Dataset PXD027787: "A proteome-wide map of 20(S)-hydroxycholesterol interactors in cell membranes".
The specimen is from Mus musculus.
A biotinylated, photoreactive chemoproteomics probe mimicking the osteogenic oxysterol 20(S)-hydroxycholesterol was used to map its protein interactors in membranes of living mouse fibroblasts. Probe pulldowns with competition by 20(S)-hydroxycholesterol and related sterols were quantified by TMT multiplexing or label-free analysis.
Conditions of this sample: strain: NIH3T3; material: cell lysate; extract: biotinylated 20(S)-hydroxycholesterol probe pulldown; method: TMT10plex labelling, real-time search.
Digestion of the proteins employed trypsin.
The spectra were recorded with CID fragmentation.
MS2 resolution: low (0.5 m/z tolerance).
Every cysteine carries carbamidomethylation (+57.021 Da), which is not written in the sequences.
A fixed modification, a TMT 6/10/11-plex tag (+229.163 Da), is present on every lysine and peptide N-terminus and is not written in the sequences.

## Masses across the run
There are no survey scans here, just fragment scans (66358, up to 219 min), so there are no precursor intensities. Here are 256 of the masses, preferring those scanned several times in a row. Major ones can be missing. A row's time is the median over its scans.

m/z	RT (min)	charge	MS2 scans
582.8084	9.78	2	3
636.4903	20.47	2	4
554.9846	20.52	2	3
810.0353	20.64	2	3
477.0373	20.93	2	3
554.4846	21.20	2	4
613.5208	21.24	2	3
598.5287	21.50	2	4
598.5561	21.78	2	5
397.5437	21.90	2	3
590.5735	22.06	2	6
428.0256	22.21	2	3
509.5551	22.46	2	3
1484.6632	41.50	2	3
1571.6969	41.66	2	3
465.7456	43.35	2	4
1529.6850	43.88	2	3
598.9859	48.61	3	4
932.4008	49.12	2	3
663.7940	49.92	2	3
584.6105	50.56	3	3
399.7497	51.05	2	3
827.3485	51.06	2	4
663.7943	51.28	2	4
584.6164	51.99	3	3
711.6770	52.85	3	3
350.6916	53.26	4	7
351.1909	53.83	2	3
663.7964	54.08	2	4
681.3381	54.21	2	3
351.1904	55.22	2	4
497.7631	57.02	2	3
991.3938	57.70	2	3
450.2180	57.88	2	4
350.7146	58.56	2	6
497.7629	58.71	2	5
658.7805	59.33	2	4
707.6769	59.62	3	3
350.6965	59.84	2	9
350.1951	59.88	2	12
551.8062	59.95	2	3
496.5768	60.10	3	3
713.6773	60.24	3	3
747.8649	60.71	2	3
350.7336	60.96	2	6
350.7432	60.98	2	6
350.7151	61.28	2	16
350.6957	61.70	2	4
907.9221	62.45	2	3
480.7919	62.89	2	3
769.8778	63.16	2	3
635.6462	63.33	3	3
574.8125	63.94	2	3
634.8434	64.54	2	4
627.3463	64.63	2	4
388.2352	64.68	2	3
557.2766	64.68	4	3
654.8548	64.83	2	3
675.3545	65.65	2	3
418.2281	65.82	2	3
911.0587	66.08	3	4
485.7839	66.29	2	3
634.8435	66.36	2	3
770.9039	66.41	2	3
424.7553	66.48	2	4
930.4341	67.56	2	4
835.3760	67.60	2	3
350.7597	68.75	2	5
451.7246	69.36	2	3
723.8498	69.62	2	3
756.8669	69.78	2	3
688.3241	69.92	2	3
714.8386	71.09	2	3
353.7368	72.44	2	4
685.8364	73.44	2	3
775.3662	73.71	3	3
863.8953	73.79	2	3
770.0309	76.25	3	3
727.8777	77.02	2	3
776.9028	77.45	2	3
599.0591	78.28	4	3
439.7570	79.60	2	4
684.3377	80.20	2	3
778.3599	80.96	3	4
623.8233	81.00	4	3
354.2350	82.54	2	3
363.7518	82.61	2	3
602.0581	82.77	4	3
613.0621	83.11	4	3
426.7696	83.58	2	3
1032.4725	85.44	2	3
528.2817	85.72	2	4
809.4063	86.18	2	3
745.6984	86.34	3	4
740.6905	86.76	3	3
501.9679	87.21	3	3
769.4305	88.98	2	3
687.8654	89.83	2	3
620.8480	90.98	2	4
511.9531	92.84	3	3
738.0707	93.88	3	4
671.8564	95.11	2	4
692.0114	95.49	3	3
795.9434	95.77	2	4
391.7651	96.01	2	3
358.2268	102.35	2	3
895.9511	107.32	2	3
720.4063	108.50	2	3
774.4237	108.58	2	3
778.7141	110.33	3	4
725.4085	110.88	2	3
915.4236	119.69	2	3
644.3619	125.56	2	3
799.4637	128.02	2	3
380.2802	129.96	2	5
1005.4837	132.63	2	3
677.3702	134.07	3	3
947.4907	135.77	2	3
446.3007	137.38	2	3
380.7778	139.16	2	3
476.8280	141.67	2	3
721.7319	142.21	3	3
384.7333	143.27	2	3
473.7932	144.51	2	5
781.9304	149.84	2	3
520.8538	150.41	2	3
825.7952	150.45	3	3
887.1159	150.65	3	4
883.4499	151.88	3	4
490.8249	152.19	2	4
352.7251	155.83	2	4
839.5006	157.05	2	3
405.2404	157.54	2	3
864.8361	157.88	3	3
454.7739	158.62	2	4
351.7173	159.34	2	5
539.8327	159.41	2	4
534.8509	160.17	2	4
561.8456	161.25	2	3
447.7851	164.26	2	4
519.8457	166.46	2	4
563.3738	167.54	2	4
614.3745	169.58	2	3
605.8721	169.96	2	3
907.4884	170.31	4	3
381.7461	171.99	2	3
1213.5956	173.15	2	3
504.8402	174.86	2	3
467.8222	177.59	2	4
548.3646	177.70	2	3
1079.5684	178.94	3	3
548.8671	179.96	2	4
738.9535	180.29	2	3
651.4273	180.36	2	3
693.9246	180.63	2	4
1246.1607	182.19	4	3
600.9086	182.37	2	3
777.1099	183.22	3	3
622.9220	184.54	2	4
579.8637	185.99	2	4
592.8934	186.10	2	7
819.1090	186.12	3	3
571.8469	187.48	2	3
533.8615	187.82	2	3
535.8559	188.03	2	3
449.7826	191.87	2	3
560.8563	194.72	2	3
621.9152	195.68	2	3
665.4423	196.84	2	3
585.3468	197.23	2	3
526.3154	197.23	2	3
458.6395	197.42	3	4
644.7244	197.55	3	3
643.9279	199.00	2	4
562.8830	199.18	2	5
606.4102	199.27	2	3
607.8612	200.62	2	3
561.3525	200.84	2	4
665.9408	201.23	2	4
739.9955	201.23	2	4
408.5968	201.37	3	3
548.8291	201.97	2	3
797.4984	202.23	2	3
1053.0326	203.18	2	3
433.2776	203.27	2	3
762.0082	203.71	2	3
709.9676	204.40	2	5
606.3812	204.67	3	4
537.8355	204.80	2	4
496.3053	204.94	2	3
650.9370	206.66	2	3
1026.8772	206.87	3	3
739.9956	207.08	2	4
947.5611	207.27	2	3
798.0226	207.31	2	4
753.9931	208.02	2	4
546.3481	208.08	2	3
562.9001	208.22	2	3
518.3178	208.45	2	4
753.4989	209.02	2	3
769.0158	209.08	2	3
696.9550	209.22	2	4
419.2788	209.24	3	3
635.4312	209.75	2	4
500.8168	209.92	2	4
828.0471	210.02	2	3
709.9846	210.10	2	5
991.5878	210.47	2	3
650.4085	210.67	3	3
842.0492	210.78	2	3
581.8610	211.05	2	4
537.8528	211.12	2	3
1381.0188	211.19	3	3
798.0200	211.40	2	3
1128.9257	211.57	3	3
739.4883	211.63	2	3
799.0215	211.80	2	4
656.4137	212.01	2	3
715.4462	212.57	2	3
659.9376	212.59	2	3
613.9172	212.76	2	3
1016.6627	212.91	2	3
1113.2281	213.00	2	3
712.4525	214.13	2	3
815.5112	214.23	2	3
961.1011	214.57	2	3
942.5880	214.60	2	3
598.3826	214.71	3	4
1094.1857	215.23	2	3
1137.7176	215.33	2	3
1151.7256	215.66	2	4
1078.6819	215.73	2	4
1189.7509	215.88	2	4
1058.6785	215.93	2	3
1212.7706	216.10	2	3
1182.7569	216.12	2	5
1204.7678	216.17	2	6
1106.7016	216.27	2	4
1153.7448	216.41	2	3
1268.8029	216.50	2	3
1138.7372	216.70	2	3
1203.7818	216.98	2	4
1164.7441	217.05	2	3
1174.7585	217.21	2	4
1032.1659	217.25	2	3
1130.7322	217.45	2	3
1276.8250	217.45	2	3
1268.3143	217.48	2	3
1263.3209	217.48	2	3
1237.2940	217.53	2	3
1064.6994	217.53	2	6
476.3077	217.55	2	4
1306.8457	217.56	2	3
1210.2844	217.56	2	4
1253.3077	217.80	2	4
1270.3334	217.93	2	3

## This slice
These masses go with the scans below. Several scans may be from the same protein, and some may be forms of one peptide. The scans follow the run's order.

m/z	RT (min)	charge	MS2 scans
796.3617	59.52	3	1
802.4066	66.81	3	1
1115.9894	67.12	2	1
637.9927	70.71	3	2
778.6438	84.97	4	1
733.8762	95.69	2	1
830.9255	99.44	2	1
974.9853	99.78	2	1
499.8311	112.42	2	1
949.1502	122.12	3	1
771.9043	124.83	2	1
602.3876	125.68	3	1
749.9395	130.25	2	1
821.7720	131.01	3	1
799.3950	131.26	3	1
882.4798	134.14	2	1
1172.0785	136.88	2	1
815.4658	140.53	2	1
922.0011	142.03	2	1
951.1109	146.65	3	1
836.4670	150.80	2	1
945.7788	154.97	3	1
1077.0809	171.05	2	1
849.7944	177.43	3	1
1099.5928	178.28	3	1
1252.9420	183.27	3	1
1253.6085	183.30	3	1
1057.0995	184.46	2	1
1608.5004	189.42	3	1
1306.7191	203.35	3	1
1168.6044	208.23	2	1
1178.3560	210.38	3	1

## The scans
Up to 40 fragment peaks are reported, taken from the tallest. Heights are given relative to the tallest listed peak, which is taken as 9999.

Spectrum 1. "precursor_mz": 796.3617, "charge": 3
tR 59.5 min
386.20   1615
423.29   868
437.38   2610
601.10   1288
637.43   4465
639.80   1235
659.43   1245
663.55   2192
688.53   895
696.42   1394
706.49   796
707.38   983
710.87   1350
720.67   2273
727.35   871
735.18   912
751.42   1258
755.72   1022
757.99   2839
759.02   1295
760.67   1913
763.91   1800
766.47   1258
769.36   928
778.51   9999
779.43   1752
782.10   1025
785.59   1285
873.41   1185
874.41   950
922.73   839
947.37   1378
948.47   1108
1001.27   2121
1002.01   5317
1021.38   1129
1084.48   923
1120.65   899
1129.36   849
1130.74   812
Assigned peaks: y7 (659.43), y15^2 (757.99), b6 (873.41), b6^2 (437.38), b12^2 (720.67), b5-17 (727.35), y4 or b1 (386.20), y20^2 or b17^2 (1001.27)
Candidate peptides: {"RETGAEPPEAGDCEASDGPGR": 0.90}
Source protein: Family with sequence similarity 8, member A1 (Fam8a1, Q3URQ4)

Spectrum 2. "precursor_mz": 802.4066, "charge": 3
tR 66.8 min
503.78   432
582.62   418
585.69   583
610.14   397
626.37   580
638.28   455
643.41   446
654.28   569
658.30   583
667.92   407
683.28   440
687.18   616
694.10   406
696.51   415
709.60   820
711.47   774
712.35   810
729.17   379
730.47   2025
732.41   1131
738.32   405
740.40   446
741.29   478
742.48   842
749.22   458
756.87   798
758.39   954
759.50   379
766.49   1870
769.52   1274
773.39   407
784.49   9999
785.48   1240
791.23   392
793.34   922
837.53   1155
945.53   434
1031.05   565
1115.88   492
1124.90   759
Assigned peaks: y15^2 (766.49), y17^2 +AA (837.53), y22^2 (1031.05), b6 (732.41), b9 +AAA (945.53), y16-18^2 or y16-17^2 (793.34)
Candidate peptides: {"DGTGGDAAAPGAAGTQAELPHRR": 0.85}
Source protein: Protein ERGIC-53 (Lman1, Q9D0F3)

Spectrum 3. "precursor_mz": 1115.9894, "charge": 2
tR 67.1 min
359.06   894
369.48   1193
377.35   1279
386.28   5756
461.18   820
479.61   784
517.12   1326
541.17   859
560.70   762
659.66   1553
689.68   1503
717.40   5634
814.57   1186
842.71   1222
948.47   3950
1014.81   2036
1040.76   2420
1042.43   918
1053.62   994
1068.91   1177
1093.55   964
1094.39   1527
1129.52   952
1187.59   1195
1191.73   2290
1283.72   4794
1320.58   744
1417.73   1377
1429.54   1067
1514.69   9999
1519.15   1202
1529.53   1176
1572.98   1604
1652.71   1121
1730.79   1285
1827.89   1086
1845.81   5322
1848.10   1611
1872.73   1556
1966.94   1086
Assigned peaks: y4 (386.28), y7 +ASD (659.66), y9 +CE (948.47), y12 +AGD (1191.73), y13 +E (1320.58), y14 +P (1417.73), y15 +P (1514.69), y19 (1872.73), b1 +E (359.06), b3 +TG (517.12), b5 +AE (717.40), b6 +P (814.57), b8 +PE (1040.76), b11 +AGD (1283.72), b13 +CE (1572.98), b15 +AS (1730.79), b16 +D (1845.81), b9-18 (1093.55), b16-18 (1827.89)
Candidate peptides: {"ETGAEPPEAGDCEASDGPGR": 0.98}
Source protein: Family with sequence similarity 8, member A1 (Fam8a1, Q3URQ4)

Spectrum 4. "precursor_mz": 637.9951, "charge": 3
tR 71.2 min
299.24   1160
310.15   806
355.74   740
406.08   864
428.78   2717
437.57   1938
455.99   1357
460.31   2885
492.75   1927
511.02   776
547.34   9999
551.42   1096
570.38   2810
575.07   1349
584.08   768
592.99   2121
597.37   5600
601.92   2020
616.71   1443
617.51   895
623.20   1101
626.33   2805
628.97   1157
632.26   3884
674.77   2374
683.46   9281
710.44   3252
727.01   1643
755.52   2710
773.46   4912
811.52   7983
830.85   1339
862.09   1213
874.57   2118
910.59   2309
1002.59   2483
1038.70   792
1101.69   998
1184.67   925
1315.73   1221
Assigned peaks: y4 (460.31), y5 +H (597.37), y5^2 (299.24), y6 +L (710.44), y6^2 (355.74), y7 +T (811.52), y8 +V (910.59), y8^2 (455.99), y9 +Q (1038.70), y10^2 +T (570.38), y12^2 +PE (683.46), b3 +TTD (547.34), b5 +PE (773.46), b6 +T (874.57), b7 +Q (1002.59), b8 +V (1101.69), b8^2 (551.42), b9^2 +T (601.92), b10 +L (1315.73), b11^2 +H (727.01), y9-18^2 (511.02), b5-18 (755.52), b7-18^2 (492.75), b9-18 (1184.67), b9-18^2 (592.99), precursor-18^3 (632.26)
Candidate peptides: {"TTDPETQVTLHNNGR": 0.99}
Source protein: Platelet-derived growth factor receptor alpha (Pdgfra, P26618)

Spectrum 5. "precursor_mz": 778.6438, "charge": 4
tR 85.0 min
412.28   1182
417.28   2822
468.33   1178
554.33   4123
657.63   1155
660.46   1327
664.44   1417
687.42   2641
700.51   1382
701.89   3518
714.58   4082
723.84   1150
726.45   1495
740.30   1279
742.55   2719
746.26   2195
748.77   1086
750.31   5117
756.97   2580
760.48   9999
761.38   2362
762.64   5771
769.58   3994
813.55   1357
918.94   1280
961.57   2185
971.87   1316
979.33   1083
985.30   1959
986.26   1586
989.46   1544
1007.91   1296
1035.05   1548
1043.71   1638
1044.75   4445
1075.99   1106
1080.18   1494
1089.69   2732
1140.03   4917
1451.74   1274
Assigned peaks: y5^2 (417.28), y8^2 +PKD (701.89), y10^3 +EE (554.33), y13^2 +SDD (989.46), y14^3 +Y (714.58), y17^3 +PTV (813.55), b11 (1451.74), b11^2 (726.45), b16^2 (1140.03), y4-17 (687.42)
Candidate peptides: {"EGEEPTVYSDDEEPKDETARK": 0.90}
Source protein: Membrane-associated progesterone receptor component 1 (Pgrmc1, O55022)

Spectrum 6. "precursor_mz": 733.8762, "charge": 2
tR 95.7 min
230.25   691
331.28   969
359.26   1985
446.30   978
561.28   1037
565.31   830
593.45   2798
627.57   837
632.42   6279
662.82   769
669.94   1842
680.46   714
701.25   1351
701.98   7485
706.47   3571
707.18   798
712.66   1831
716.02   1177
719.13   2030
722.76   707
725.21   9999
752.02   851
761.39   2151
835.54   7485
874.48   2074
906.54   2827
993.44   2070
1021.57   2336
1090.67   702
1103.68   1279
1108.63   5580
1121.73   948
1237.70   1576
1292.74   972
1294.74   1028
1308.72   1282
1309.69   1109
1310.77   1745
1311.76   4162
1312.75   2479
Assigned peaks: y5 (561.28), y6 +A (632.42), y7 +E (761.39), y8 +L (874.48), y9 +F (1021.57), y10 +S (1108.63), b1 +E (359.26), b2 +S (446.30), b3 +F (593.45), b4 +L (706.47), b5 +E (835.54), b6 +A (906.54), b7 +S (993.44), b8 +Q (1121.73), b10 +NG (1292.74), y10-18 (1090.67), b8-18 (1103.68), a1 (331.28), a3 (565.31), precursor-18^2 (725.21)
Candidate peptides: {"ESFLEASQNGR": 0.99}
Source protein: Squalene monooxygenase (Sqle, P52019)

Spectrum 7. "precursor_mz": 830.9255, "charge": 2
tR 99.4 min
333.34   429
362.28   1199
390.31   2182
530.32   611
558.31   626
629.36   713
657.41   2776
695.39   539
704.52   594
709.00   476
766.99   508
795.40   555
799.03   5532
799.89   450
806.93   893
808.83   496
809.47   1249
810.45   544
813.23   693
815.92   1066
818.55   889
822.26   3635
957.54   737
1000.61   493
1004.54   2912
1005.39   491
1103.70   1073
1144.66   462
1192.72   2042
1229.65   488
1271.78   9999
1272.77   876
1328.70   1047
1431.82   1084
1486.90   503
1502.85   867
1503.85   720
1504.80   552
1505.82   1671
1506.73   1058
Assigned peaks: y3 +SAR (333.34), y8 (704.52), y9 +N (818.55), y10 +W (1004.54), y11 +V (1103.70), y13 +PA (1271.78), b1 +C (390.31), b3 +PA (558.31), b4 +V (657.41), b6 +WN (957.54), b10 (1229.65), b11 +V (1328.70), b13 +SA (1486.90), a1 (362.28), a3 (530.32), precursor-18^2 (822.26), y10 13C (1005.39), y13 13C (1272.77)
Candidate peptides: {"CPAVWNGSGAVSAR": 0.99}
Source protein: Syntaxin-binding protein 3 (Stxbp3, Q60770)

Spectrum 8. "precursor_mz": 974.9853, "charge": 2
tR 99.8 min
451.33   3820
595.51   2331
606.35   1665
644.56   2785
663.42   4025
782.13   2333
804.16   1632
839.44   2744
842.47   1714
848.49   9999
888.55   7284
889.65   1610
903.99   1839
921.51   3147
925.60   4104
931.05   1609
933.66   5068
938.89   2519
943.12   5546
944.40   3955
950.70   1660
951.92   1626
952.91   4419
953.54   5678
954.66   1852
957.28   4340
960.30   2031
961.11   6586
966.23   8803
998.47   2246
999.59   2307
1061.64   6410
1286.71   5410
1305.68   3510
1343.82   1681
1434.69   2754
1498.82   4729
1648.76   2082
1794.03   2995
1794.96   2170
Assigned peaks: y3 +LYR (451.33), y5 +PD (663.42), y7 +PQ (888.55), y10 +CEQ (1305.68), y11 +E (1434.69), y13 +TI (1648.76), b4 (644.56), b6 +CE (933.66), b7 +Q (1061.64), b9 +PQ (1286.71), b11 +PD (1498.82), y8-17 (999.59), precursor-18^2 (966.23), y7 13C (889.65)
Candidate peptides: {"ATIECEQPQPDLYR": 0.99}
Source protein: Phospholipid-transporting ATPase 11C (Atp11c, Q9QZW0)

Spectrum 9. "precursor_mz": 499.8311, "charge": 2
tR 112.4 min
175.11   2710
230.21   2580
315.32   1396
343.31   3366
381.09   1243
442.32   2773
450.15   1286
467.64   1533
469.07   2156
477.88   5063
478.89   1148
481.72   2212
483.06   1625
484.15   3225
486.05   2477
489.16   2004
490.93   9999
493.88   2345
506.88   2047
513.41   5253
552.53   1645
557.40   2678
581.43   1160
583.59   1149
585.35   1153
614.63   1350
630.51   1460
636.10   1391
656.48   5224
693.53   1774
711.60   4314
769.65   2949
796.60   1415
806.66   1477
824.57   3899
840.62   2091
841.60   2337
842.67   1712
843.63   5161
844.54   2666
Assigned peaks: y1 +R (175.11), y5 (557.40), y6 +V (656.48), b1 +L (343.31), b2 +V (442.32), b3 +A (513.41), b5 +PT (711.60), b6 +L (824.57), b5-18 (693.53), b6-18 (806.66), a1 (315.32), a6 (796.60), precursor-18^2 (490.93)
Candidate peptides: {"LVAPTLR": 0.98}
Source protein: Platelet-derived growth factor receptor alpha (Pdgfra, P26618)

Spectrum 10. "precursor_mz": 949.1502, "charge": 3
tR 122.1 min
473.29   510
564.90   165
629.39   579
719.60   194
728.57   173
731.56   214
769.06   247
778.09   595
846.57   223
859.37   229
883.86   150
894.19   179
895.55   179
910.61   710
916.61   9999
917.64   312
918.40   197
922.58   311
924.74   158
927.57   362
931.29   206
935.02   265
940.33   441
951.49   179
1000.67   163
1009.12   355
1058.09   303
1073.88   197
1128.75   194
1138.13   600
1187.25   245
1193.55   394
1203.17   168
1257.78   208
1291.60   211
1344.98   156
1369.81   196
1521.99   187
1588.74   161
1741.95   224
Assigned peaks: y2 +PK (473.29), y4 +EE (731.56), y5 +D (846.57), y8 +YS(ph)D (1291.60), y11 +PTV (1588.74), b7 (1257.78), b7^2 (629.39), b10^2 +PTV (778.09), b14^2 (1058.09), y8-98 (1193.55), b10-18^2 (769.06), b14-98^2 (1009.12), b16-98^2 (1138.13), precursor-98^3 (916.61)
Candidate peptides: {"LLKEGEEPTVYS(ph)DDEEPK": 0.55, "LLKEGEEPT(ph)VYSDDEEPK": 0.45}
These differ only in where the modification sits.
Source protein: Membrane-associated progesterone receptor component 1 (Pgrmc1, O55022)

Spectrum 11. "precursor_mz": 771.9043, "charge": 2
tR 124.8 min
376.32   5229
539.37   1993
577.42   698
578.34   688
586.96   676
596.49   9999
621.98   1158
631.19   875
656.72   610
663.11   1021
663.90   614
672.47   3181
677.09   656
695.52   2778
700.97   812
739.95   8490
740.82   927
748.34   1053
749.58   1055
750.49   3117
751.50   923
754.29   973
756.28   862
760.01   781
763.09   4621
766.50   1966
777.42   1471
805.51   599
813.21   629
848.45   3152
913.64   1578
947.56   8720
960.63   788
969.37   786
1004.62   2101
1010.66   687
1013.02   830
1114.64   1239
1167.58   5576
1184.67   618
Assigned peaks: no ion series assigned
Candidate peptides: no peptide assigned

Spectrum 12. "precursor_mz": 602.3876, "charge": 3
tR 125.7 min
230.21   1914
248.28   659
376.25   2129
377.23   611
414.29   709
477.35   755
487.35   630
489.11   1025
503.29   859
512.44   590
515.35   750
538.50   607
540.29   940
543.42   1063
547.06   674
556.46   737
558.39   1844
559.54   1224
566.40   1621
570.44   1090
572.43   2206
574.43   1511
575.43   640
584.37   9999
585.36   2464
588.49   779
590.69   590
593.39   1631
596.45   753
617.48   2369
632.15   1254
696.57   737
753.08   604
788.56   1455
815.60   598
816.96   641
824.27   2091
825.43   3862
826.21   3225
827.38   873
Assigned peaks: y1 +K (376.25), y3 +PV (572.43), y5^2 +YK (547.06), y7^2 +LG (632.15), y8^2 +E (696.57), y9^2 +I (753.08), b2 +AI (414.29), b3 +E (543.42), b7^2 (617.48), a3 (515.35), y1 13C (377.23)
Candidate peptides: {"AIELGYKPVK": 0.99}
Source protein: Molybdenum cofactor biosynthesis protein 1 (Mocs1, Q5RKZ7)

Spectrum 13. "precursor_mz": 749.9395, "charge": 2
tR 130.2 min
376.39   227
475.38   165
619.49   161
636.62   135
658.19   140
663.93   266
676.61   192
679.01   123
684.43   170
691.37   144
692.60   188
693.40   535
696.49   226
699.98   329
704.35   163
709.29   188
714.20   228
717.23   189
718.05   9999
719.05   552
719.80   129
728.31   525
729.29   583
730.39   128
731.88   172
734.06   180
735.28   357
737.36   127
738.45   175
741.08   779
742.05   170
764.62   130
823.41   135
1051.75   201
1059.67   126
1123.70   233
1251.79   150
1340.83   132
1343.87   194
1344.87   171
Assigned peaks: y1 +K (376.39), y4 +GFL (693.40), b5 (735.28), b9 (1123.70), precursor-18^2 (741.08)
Candidate peptides: {"GSTLM(ox)AGFLK": 0.90}
Source protein: Sodium/myo-inositol cotransporter (Slc5a3, Q9JKZ2)

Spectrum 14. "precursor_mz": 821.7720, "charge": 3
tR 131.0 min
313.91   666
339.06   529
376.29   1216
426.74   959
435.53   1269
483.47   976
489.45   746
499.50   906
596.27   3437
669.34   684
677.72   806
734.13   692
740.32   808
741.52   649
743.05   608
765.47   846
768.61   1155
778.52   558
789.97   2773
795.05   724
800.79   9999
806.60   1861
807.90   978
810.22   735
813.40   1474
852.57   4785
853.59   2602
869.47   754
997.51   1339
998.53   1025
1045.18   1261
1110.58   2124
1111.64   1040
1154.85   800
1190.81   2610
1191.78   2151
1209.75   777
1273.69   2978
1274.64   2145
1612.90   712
Assigned peaks: y1 +K (376.29), y2 +L (489.45), y3^2 +H (313.91), y5 +PE (852.57), y5^2 (426.74), y6^2 +L (483.47), y8 +PQ (1190.81), y8^2 (596.27), y9^2 +Y (677.72), y10^2 +I (734.13), b3 +EYM(ox) (669.34), b4 +A (740.32), b5 +E (869.47), b5^2 (435.53), b6 +Q (997.51), b6^2 (499.50), b7 +I (1110.58), b8 +Y (1273.69), b11^2 +PQL (806.60), y5 13C (853.59), b6 13C (998.53), b7 13C (1111.64), y8 13C (1191.78), b8 13C (1274.64)
Candidate peptides: {"EYM(ox)AEQIYPQLPEHLK": 0.99}
Source protein: Squalene monooxygenase (Sqle, P52019)

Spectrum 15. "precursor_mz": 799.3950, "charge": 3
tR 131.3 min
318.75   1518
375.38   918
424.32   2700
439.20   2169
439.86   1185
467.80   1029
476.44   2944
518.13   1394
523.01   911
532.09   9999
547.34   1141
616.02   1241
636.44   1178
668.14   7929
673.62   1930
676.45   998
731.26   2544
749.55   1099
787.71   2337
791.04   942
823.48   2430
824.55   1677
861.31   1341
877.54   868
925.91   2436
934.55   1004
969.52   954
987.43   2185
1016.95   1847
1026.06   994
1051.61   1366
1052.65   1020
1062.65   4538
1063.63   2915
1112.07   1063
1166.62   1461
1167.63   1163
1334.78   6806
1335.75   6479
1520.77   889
Assigned peaks: y5 (547.34), y6 +E (676.45), y7 +F (823.48), y9 +DI (1051.61), y10 +D (1166.62), y12 +PA (1334.78), y12^2 (668.14), y18^2 (987.43), b2 +GH (424.32), b4 +PD (636.44), b4^2 (318.75), b5 +L (749.55), b5^2 (375.38), b6 +Q (877.54), b6^2 (439.20), b7 +G (934.55), b7^2 (467.80), b8 +Q (1062.65), b8^2 (532.09), b10^2 +PA (616.02), b11^2 +D (673.62), b12^2 +D (731.26), b13^2 +I (787.71), b14^2 +F (861.31), b15^2 +E (925.91), y9 13C (1052.65), b8 13C (1063.63), y10 13C (1167.63), y12 13C (1335.75)
Candidate peptides: {"GHPDLQGQPADDIFESIGDR": 0.99}
Source protein: Protein ERGIC-53 (Lman1, Q9D0F3)

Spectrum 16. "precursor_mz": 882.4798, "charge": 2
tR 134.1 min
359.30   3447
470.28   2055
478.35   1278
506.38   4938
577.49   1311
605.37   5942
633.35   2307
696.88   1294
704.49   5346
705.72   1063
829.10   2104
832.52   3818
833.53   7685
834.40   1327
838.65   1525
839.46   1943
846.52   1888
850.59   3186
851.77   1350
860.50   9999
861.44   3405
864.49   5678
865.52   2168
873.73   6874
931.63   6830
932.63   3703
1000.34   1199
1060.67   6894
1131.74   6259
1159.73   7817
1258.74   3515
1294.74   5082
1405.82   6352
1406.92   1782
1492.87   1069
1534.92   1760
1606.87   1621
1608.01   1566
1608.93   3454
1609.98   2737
Assigned peaks: y4 (470.28), y5 +Y (633.35), y7 +QA (832.52), y8 +V (931.63), y9 +E (1060.67), y10 +V (1159.73), y11 +V (1258.74), y12 +F (1405.82), b1 +E (359.30), b2 +F (506.38), b3 +V (605.37), b5 +VE (833.53), b8 +VQA (1131.74), b9 +Y (1294.74), b11 +PT (1492.87), a2 (478.35), a3 (577.49), y6 or b4 (704.49), precursor-18^2 (873.73), b5 13C (834.40), y12 13C (1406.92)
Candidate peptides: {"EFVVEVQAYPTPR": 0.99}
Source protein: Platelet-derived growth factor receptor alpha (Pdgfra, P26618)

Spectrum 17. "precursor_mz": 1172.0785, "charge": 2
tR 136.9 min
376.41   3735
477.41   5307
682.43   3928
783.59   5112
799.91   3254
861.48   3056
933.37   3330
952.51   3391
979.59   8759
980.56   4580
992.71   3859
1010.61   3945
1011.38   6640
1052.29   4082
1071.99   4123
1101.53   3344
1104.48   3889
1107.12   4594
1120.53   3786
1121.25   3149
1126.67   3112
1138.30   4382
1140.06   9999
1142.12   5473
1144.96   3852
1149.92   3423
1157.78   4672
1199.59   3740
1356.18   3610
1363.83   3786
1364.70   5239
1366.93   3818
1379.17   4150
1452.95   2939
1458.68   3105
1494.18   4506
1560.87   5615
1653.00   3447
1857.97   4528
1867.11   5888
Assigned peaks: y11 (1364.70), y13 +PV (1560.87), b6 (682.43), b7 +T (783.59), b9 +PV (979.59), b16 (1857.97), b9 13C (980.56)
Candidate peptides: {"GGGPALTPVPEFCTEDVDPR": 0.90}
Source protein: Beta-1,3-glucosyltransferase (B3glct, Q8BHT6)

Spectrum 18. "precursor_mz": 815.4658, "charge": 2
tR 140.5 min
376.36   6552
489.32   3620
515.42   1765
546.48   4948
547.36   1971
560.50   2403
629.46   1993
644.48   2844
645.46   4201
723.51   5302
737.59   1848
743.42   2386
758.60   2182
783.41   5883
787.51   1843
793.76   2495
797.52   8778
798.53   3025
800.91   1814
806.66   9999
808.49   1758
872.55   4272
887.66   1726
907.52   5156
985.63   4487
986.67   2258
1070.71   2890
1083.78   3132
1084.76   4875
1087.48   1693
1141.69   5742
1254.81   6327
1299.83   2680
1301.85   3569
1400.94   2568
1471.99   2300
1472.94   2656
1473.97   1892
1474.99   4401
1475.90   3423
Assigned peaks: y1 +K (376.36), y2 +L (489.32), y3 +A (560.50), y4 +Y (723.51), y7 +FNV (1083.78), y9 +SE (1299.83), b5 (808.49), b6 +V (907.52), b7 +Y (1070.71), b8 +A (1141.69), b9 +L (1254.81), precursor-18^2 (806.66)
Candidate peptides: {"TSEFNVYALK": 0.99}
Source protein: Platelet-derived growth factor receptor alpha (Pdgfra, P26618)

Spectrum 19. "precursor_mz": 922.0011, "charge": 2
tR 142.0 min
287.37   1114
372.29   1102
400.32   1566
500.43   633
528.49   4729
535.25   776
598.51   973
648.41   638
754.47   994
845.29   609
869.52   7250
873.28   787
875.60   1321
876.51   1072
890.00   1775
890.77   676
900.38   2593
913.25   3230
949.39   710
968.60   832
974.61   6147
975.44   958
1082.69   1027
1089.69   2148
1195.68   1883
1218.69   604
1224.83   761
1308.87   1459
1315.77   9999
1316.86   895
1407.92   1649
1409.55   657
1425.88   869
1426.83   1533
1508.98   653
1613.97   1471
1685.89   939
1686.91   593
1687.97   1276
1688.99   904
Assigned peaks: y4 (535.25), y5 +L (648.41), y7 +NL (875.60), y8 +V (974.61), y9 +D (1089.69), y10 +E (1218.69), y11 +P (1315.77), b1 +G (287.37), b2 +L (400.32), b3 +Q (528.49), b5 +PE (754.47), b6 +D (869.52), b7 +V (968.60), b8 +N (1082.69), b9 +L (1195.68), b10 +L (1308.87), b11 +V (1407.92), b12 +T (1508.98), y12-18 (1425.88), y12-17 (1426.83), a2 (372.29), a3 (500.43), precursor-18^2 (913.25), y8 13C (975.44), y11 13C (1316.86)
Candidate peptides: {"GLQPEDVNLLVTCR": 0.99}
Source protein: Sodium/myo-inositol cotransporter (Slc5a3, Q9JKZ2)

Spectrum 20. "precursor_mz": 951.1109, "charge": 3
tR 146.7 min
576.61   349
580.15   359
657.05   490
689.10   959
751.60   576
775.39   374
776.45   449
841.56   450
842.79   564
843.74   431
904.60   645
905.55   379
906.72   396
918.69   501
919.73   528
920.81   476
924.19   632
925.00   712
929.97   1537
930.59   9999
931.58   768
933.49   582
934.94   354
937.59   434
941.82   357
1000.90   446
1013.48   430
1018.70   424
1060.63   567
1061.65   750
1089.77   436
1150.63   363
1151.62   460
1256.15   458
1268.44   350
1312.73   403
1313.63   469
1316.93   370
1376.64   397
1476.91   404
Assigned peaks: y8 (1013.48), y9 +H (1150.63), y11 +PE (1376.64), y11^2 (689.10), b5 (775.39), b6 +E (904.60), b6 13C (905.55)
Candidate peptides: {"IVFADEIACINPEHCM(ox)QVCGSR": 0.60}
Source protein: Sodium/myo-inositol cotransporter (Slc5a3, Q9JKZ2), if the peptide is right

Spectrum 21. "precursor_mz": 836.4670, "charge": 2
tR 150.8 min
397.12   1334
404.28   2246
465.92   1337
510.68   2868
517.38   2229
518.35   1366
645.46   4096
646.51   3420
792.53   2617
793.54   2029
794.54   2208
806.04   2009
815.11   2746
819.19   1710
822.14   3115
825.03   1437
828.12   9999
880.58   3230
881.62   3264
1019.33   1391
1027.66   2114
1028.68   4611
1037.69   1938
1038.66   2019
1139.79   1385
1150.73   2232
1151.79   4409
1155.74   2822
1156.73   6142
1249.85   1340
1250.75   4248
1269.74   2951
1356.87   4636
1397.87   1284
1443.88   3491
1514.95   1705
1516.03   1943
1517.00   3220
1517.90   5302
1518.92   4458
Assigned peaks: y7 (793.54), y8 +S (880.58), y9 +F (1027.66), y10 +Q (1155.74), b2 +SS (404.28), b3 +I (517.38), b4 +Q (645.46), b5 +F (792.53), b8 +SSA (1037.69), b9 +L (1150.73), b10 +V (1249.85)
Candidate peptides: {"SSIQFSSALVFTR": 0.99}
Source protein: Glycosylated lysosomal membrane protein (Glmp, Q9JHJ3)

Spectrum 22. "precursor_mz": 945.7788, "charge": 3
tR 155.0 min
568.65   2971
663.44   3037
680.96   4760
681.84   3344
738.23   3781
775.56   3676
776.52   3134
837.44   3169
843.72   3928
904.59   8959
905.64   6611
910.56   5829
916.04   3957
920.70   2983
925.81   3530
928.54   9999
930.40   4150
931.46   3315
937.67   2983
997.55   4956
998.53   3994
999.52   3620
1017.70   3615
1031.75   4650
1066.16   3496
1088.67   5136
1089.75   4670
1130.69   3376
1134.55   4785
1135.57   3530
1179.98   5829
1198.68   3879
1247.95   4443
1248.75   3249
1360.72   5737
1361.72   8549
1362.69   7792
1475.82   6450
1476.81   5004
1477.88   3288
Assigned peaks: y7 (837.44), y8 +C (997.55), y9 +H (1134.55), y11 +PE (1360.72), y11^2 (680.96), b5 (775.56), b6 +E (904.59), b7 +I (1017.70), b10 +ACI (1361.72), b11 +N (1475.82), y12^2 or b11^2 (738.23), b8 or y18^2 (1088.67), b6 13C (905.64), y8 13C (998.53), y9 13C (1135.57), b10 13C (1362.69), b11 13C (1476.81)
Candidate peptides: {"IVFADEIACINPEHCMQVCGSR": 0.90}
Source protein: Sodium/myo-inositol cotransporter (Slc5a3, Q9JKZ2)

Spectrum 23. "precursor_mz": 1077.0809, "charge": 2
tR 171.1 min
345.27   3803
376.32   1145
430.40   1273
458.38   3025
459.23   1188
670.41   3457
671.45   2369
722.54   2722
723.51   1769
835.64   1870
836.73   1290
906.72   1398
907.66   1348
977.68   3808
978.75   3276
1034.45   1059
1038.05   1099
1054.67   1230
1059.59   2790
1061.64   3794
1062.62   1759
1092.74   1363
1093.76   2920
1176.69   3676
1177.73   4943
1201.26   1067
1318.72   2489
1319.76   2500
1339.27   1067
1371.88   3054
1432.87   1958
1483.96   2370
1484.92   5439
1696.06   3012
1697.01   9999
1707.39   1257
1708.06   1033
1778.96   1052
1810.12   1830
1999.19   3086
Assigned peaks: y1 +K (376.32), y4 +FQA (722.54), y5 +I (835.64), y6 +A (906.72), y7 +A (977.68), y8 +D (1092.74), y11 +LYD (1483.96), y13 +PD (1696.06), b1 +D (345.27), b2 +I (458.38), b4 +PD (670.41), b7 +LYD (1061.64), b8 +D (1176.69), b10 +AA (1318.72), a2 or y2-17 (430.40), b2 13C (459.23), y5 13C (836.73), b7 13C (1062.62), b10 13C (1319.76)
Candidate peptides: {"DIPDLYDDAAIFQAK": 0.99}
Source protein: Squalene monooxygenase (Sqle, P52019)

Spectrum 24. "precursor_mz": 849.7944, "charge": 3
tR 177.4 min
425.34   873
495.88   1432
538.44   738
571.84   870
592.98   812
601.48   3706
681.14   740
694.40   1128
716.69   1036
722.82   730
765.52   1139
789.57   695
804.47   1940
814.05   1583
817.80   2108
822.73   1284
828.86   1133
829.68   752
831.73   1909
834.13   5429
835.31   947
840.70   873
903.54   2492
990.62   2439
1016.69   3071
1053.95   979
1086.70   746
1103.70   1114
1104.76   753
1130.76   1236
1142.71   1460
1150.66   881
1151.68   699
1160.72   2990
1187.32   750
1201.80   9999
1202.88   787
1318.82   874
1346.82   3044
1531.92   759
Assigned peaks: y3 +HIR (425.34), y4 +L (538.44), y6 +NL (765.52), y8 +PQ (990.62), y8^2 (495.88), y9 +N (1104.76), y10 +P (1201.80), y10^2 (601.48), y11^2 +W (694.40), y13 +SG (1531.92), b5 (804.47), b6 +V (903.54), b7 +I (1016.69), b8 +S (1103.70), b9 +G (1160.72), b10 +W (1346.82), b18^2 (1130.76), b19^2 +I (1187.32), y14-18^2 (814.05), b9-18 (1142.71), a10 (1318.82), y10 13C (1202.88)
Candidate peptides: {"QVSMEVISGWPNPQNLLHIR": 0.99}
Source protein: Glycosylated lysosomal membrane protein (Glmp, Q9JHJ3)

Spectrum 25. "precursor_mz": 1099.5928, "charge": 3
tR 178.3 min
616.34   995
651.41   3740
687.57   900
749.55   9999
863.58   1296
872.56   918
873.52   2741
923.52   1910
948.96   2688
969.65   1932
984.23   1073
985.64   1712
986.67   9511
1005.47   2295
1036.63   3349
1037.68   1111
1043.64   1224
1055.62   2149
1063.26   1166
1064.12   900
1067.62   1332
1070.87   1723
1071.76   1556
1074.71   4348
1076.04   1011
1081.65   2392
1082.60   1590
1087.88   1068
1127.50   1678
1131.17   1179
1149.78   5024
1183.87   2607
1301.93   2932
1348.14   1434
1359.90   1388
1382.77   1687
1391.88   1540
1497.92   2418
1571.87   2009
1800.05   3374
Assigned peaks: y9^2 (651.41), y11 +PV (1497.92), y11^2 (749.55), y13^2 +ID (863.58), y15^2 +PD (969.65), y17^2 +PL (1074.71), y18^2 +I (1131.17), y25^3 (985.64), b4 (616.34), b7 +SGY (923.52), b8 +I (1036.63), b9 +I (1149.78), b11 +PL (1359.90), b13 +PD (1571.87), b15 +ID (1800.05), b16^2 +P (948.96), y10-18 (1382.77), b8 13C (1037.68)
Candidate peptides: {"LSADSGYIIPLPDIDPVPEEEDLGKR": 0.90}
Source protein: Platelet-derived growth factor receptor alpha (Pdgfra, P26618)

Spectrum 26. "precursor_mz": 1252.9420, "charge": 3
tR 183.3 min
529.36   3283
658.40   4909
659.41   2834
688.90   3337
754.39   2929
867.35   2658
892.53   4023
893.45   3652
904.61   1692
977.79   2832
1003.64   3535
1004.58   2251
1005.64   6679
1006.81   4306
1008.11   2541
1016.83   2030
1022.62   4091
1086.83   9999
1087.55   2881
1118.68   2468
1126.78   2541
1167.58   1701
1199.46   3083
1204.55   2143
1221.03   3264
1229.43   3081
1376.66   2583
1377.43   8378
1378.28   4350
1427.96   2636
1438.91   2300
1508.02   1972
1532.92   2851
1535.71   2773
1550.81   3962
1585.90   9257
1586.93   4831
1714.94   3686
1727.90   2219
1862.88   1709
Assigned peaks: y8 (904.61), y9 +V (1003.64), y10 +D (1118.68), y14 (1585.90), y23^2 (1376.66), b3 +DIA (529.36), b4 +E (658.40), b6 +PH (892.53), b7 +I (1005.64), b13^2 (867.35), b16^2 +YFE (1086.83), b18^2 +PQ (1199.46), b24^2 (1535.71), y15 or b13-18 (1714.94), y9 13C (1004.58), b7 13C (1006.81), y14 13C (1586.93)
Candidate peptides: {"DIAEPHIPCLMPEYFEPQIEDVSEAALEER": 0.90}
Source protein: Small ribosomal subunit protein mS39 (Ptcd3, Q14C51)

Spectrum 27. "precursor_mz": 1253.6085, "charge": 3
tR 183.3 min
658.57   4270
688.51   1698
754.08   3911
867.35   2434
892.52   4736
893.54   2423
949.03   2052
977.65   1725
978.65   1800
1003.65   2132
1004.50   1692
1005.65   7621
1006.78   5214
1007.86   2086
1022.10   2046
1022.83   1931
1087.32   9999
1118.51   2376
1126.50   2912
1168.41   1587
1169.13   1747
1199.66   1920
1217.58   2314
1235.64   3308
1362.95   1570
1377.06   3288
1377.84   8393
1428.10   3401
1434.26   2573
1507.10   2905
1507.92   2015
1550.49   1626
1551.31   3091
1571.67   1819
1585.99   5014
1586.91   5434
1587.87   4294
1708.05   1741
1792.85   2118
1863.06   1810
Assigned peaks: y6 (688.51), y9 +VSE (1003.65), y10 +D (1118.51), y14 (1585.99), y23^2 (1377.06), y26^2 +PHI (1550.49), b4 (658.57), b6 +PH (892.52), b7 +I (1005.65), b11 (1507.10), b11^2 (754.08), b13^2 +PE (867.35), b15^2 +YF (1022.10), b21^2 (1377.84), a7 (977.65), y19^2 or b17-18^2 (1126.50), b6 13C (893.54), y9 13C (1004.50), b7 13C (1006.78), b11 13C (1507.92)
Candidate peptides: {"DIAEPHIPCLMPEYFEPQIEDVSEAALEER as its M+2 isotope": 0.75, "DIAEPHIPCLMPEYFEPQ(deam)IEDVSEAALEER as its M+1 isotope": 0.10}
Deamidation and a 13C precursor both add about 1 Da.
Source protein: Small ribosomal subunit protein mS39 (Ptcd3, Q14C51)

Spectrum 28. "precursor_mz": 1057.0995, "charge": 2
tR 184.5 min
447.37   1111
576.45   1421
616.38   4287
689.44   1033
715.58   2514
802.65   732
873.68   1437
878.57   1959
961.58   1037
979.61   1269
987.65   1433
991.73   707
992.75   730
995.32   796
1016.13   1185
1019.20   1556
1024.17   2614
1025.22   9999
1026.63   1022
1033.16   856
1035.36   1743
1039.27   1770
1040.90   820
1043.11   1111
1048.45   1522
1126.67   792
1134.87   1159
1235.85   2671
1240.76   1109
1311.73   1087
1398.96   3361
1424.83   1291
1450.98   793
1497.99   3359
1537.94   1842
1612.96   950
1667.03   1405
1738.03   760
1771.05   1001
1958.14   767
Assigned peaks: y2 +AK (447.37), y3 +E (576.45), y4 +I (689.44), y5 +L (802.65), y6 +A (873.68), y7 +N (987.65), y8 +F (1134.87), y9 +T (1235.85), y10 +Y (1398.96), y11 +V (1497.99), y12 +D (1612.96), y14 +SA (1771.05), b4 (616.38), b5 +V (715.58), b6 +Y (878.57), b7 +T (979.61), b8 +F (1126.67), b9 +N (1240.76), b10 +A (1311.73), b11 +L (1424.83), b12 +I (1537.94), b13 +E (1667.03), b14 +A (1738.03), b7-18 (961.58), precursor-18^2 (1048.45)
Candidate peptides: {"LSADVYTFNALIEAK": 0.99}
Source protein: Small ribosomal subunit protein mS39 (Ptcd3, Q14C51)

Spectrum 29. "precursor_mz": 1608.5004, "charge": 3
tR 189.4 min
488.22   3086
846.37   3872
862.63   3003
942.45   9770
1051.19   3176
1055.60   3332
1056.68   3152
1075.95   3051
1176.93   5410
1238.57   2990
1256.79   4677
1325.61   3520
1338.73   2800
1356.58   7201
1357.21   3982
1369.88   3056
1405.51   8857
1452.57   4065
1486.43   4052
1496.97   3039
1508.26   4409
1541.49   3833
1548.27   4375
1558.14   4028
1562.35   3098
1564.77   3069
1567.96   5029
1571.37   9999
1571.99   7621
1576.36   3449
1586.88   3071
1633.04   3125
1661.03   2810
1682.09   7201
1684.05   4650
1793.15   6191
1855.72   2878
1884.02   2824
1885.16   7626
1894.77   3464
Assigned peaks: y19^2 (1256.79), y21^2 +AQ (1356.58), y31^2 (1884.02), b6 (942.45), b7 +L (1055.60), b10 +PSV (1338.73), y8 or b27^2 (1496.97)
Candidate peptides: {"QVQDLELPSVEVDPCGDAQAAAEGAVLGLYEYDDLKQK as its M+2 isotope": 0.55}
Source protein: Cytosol aminopeptidase (Lap3, Q9CPY7), if the peptide is right

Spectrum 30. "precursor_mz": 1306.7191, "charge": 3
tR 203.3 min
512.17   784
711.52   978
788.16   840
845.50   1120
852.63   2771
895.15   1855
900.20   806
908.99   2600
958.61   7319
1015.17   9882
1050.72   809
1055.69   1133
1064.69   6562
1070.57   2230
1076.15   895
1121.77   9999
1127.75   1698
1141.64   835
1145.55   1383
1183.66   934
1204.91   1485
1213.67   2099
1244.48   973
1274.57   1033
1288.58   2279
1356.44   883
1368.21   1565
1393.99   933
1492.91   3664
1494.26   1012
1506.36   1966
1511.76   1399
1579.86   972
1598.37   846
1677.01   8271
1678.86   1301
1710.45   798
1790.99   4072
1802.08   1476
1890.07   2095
Assigned peaks: y9 (1070.57), y10 +I (1183.66), y13 +PVL (1492.91), y14 +S (1579.86), y15 +P (1677.01), y16 +N (1790.99), y17 +V (1890.07), b10^2 (788.16), b11^2 +E (852.63), b12^2 +L (908.99), b13^2 +V (958.61), b14^2 +L (1015.17), b15^2 +V (1064.69), b16^2 +N (1121.77), b18^2 +PS (1213.67), b21^2 +PVL (1368.21), b23^2 +IY (1506.36), b6-18 (1127.75), b12-18^2 (900.20), b15-18^2 (1055.69), b18-18^2 (1204.91)
Candidate peptides: {"DAPQFKPNFAELVLVNPSPVLIYQISSSETR": 0.90}
Source protein: Squalene monooxygenase (Sqle, P52019)

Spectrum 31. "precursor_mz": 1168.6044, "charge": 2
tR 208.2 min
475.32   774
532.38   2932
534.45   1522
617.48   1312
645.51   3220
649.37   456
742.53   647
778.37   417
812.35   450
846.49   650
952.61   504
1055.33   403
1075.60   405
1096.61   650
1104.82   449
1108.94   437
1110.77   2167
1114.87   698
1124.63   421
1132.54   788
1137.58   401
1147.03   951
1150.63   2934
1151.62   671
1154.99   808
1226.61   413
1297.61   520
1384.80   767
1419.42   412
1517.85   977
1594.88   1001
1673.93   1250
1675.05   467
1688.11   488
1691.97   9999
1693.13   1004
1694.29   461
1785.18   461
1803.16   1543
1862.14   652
Assigned peaks: y4 (534.45), y5 +D (649.37), y6 +E (778.37), y10 (1226.61), y11 +A (1297.61), y12 +S (1384.80), y14 +PL (1594.88), y15 +P (1691.97), y15^2 (846.49), y17 +GL (1862.14), b3 +SSA (475.32), b4 +G (532.38), b5 +L (645.51), b6 +P (742.53), b8 +PL (952.61), b10 +SA (1110.77), b15 (1688.11), b16 +D (1803.16), y15-18 (1673.93), b16-18 (1785.18), a5 (617.48), y15-18 13C (1675.05), y15 13C (1693.13)
Candidate peptides: {"SSAGLPPLSATSFLEDLMDR": 0.99}
Source protein: Metal cation symporter ZIP14 (Slc39a14, Q75N73)

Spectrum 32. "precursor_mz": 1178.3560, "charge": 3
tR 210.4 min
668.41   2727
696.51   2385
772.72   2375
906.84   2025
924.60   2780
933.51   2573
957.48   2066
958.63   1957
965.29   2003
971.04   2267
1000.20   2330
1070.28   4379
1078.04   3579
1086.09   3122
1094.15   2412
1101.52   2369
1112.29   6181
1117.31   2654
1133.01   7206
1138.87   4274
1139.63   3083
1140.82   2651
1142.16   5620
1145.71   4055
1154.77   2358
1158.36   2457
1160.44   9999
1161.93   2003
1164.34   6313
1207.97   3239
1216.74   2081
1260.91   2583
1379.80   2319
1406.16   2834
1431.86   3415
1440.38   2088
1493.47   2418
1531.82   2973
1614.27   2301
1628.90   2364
Assigned peaks: no ion series assigned
Candidate peptides: no reliable match

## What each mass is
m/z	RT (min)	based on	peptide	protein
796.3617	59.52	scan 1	RETGAEPPEAGDCEASDGPGR	Fam8a1
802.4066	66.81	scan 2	DGTGGDAAAPGAAGTQAELPHRR	Lman1
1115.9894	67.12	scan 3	ETGAEPPEAGDCEASDGPGR	Fam8a1
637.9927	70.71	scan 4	TTDPETQVTLHNNGR	Pdgfra
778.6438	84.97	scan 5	EGEEPTVYSDDEEPKDETARK	Pgrmc1
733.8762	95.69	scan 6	ESFLEASQNGR	Sqle
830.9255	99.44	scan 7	CPAVWNGSGAVSAR	Stxbp3
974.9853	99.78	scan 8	ATIECEQPQPDLYR	Atp11c
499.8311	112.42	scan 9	LVAPTLR	Pdgfra
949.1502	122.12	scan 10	LLKEGEEPTVYS(ph)DDEEPK (site uncertain)	Pgrmc1
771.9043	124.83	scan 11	not assigned	-
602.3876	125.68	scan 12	AIELGYKPVK	Mocs1
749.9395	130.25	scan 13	GSTLM(ox)AGFLK	Slc5a3
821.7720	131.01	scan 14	EYM(ox)AEQIYPQLPEHLK	Sqle
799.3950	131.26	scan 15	GHPDLQGQPADDIFESIGDR	Lman1
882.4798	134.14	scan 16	EFVVEVQAYPTPR	Pdgfra
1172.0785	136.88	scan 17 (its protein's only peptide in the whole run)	GGGPALTPVPEFCTEDVDPR	B3glct (rests on one peptide)
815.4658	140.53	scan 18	TSEFNVYALK	Pdgfra
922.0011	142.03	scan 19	GLQPEDVNLLVTCR	Slc5a3
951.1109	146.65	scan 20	IVFADEIACINPEHCM(ox)QVCGSR (uncertain)	Slc5a3, if the peptide is right
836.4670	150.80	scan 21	SSIQFSSALVFTR	Glmp
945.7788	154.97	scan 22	IVFADEIACINPEHCMQVCGSR	Slc5a3
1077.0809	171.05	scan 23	DIPDLYDDAAIFQAK	Sqle
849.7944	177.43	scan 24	QVSMEVISGWPNPQNLLHIR	Glmp
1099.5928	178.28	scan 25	LSADSGYIIPLPDIDPVPEEEDLGKR	Pdgfra
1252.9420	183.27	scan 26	DIAEPHIPCLMPEYFEPQIEDVSEAALEER	Ptcd3
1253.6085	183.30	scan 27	DIAEPHIPCLMPEYFEPQIEDVSEAALEER as its M+2 isotope (uncertain)	Ptcd3
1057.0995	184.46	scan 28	LSADVYTFNALIEAK	Ptcd3
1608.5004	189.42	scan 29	QVQDLELPSVEVDPCGDAQAAAEGAVLGLYEYDDLKQK as its M+2 isotope (uncertain)	Lap3, if the peptide is right
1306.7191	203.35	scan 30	DAPQFKPNFAELVLVNPSPVLIYQISSSETR	Sqle
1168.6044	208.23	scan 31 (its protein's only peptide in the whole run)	SSAGLPPLSATSFLEDLMDR	Slc39a14 (rests on one peptide)
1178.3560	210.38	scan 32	not assigned	-

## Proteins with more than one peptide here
- Scans 1 and 3: 2 peptides of Family with sequence similarity 8, member A1 (Fam8a1, Q3URQ4). These scans cover residues 68-88 of its 399 residues.
- Scans 2 and 15: 2 peptides of Protein ERGIC-53 (Lman1, Q9D0F3). These scans cover residues 31-53 and 318-337 of its 517 residues.
- Scans 4, 9, 16, 18 and 25: 5 peptides of Platelet-derived growth factor receptor alpha (Pdgfra, P26618). These scans cover residues 152-166, 200-209, 334-346, 516-522 and 1012-1037 of its 1089 residues.
- Scans 5 and 10: 2 peptides of Membrane-associated progesterone receptor component 1 (Pgrmc1, O55022). These scans cover residues 170-193 of its 195 residues.
- Scans 6, 14, 23 and 30: 4 peptides of Squalene monooxygenase (Sqle, P52019). These scans cover residues 311-341, 356-382 and 435-449 of its 572 residues.
- Scans 13, 19 and 22: 3 peptides of Sodium/myo-inositol cotransporter (Slc5a3, Q9JKZ2). These scans cover residues 297-306, 322-343 and 597-610 of its 718 residues. Scan 20 may belong here too.
- Scans 21 and 24: 2 peptides of Glycosylated lysosomal membrane protein (Glmp, Q9JHJ3). These scans cover residues 40-59 and 113-125 of its 404 residues.
- Scans 26, 27 and 28: 2 peptides of Small ribosomal subunit protein mS39 (Ptcd3, Q14C51). These scans cover residues 132-161 and 286-300 of its 685 residues.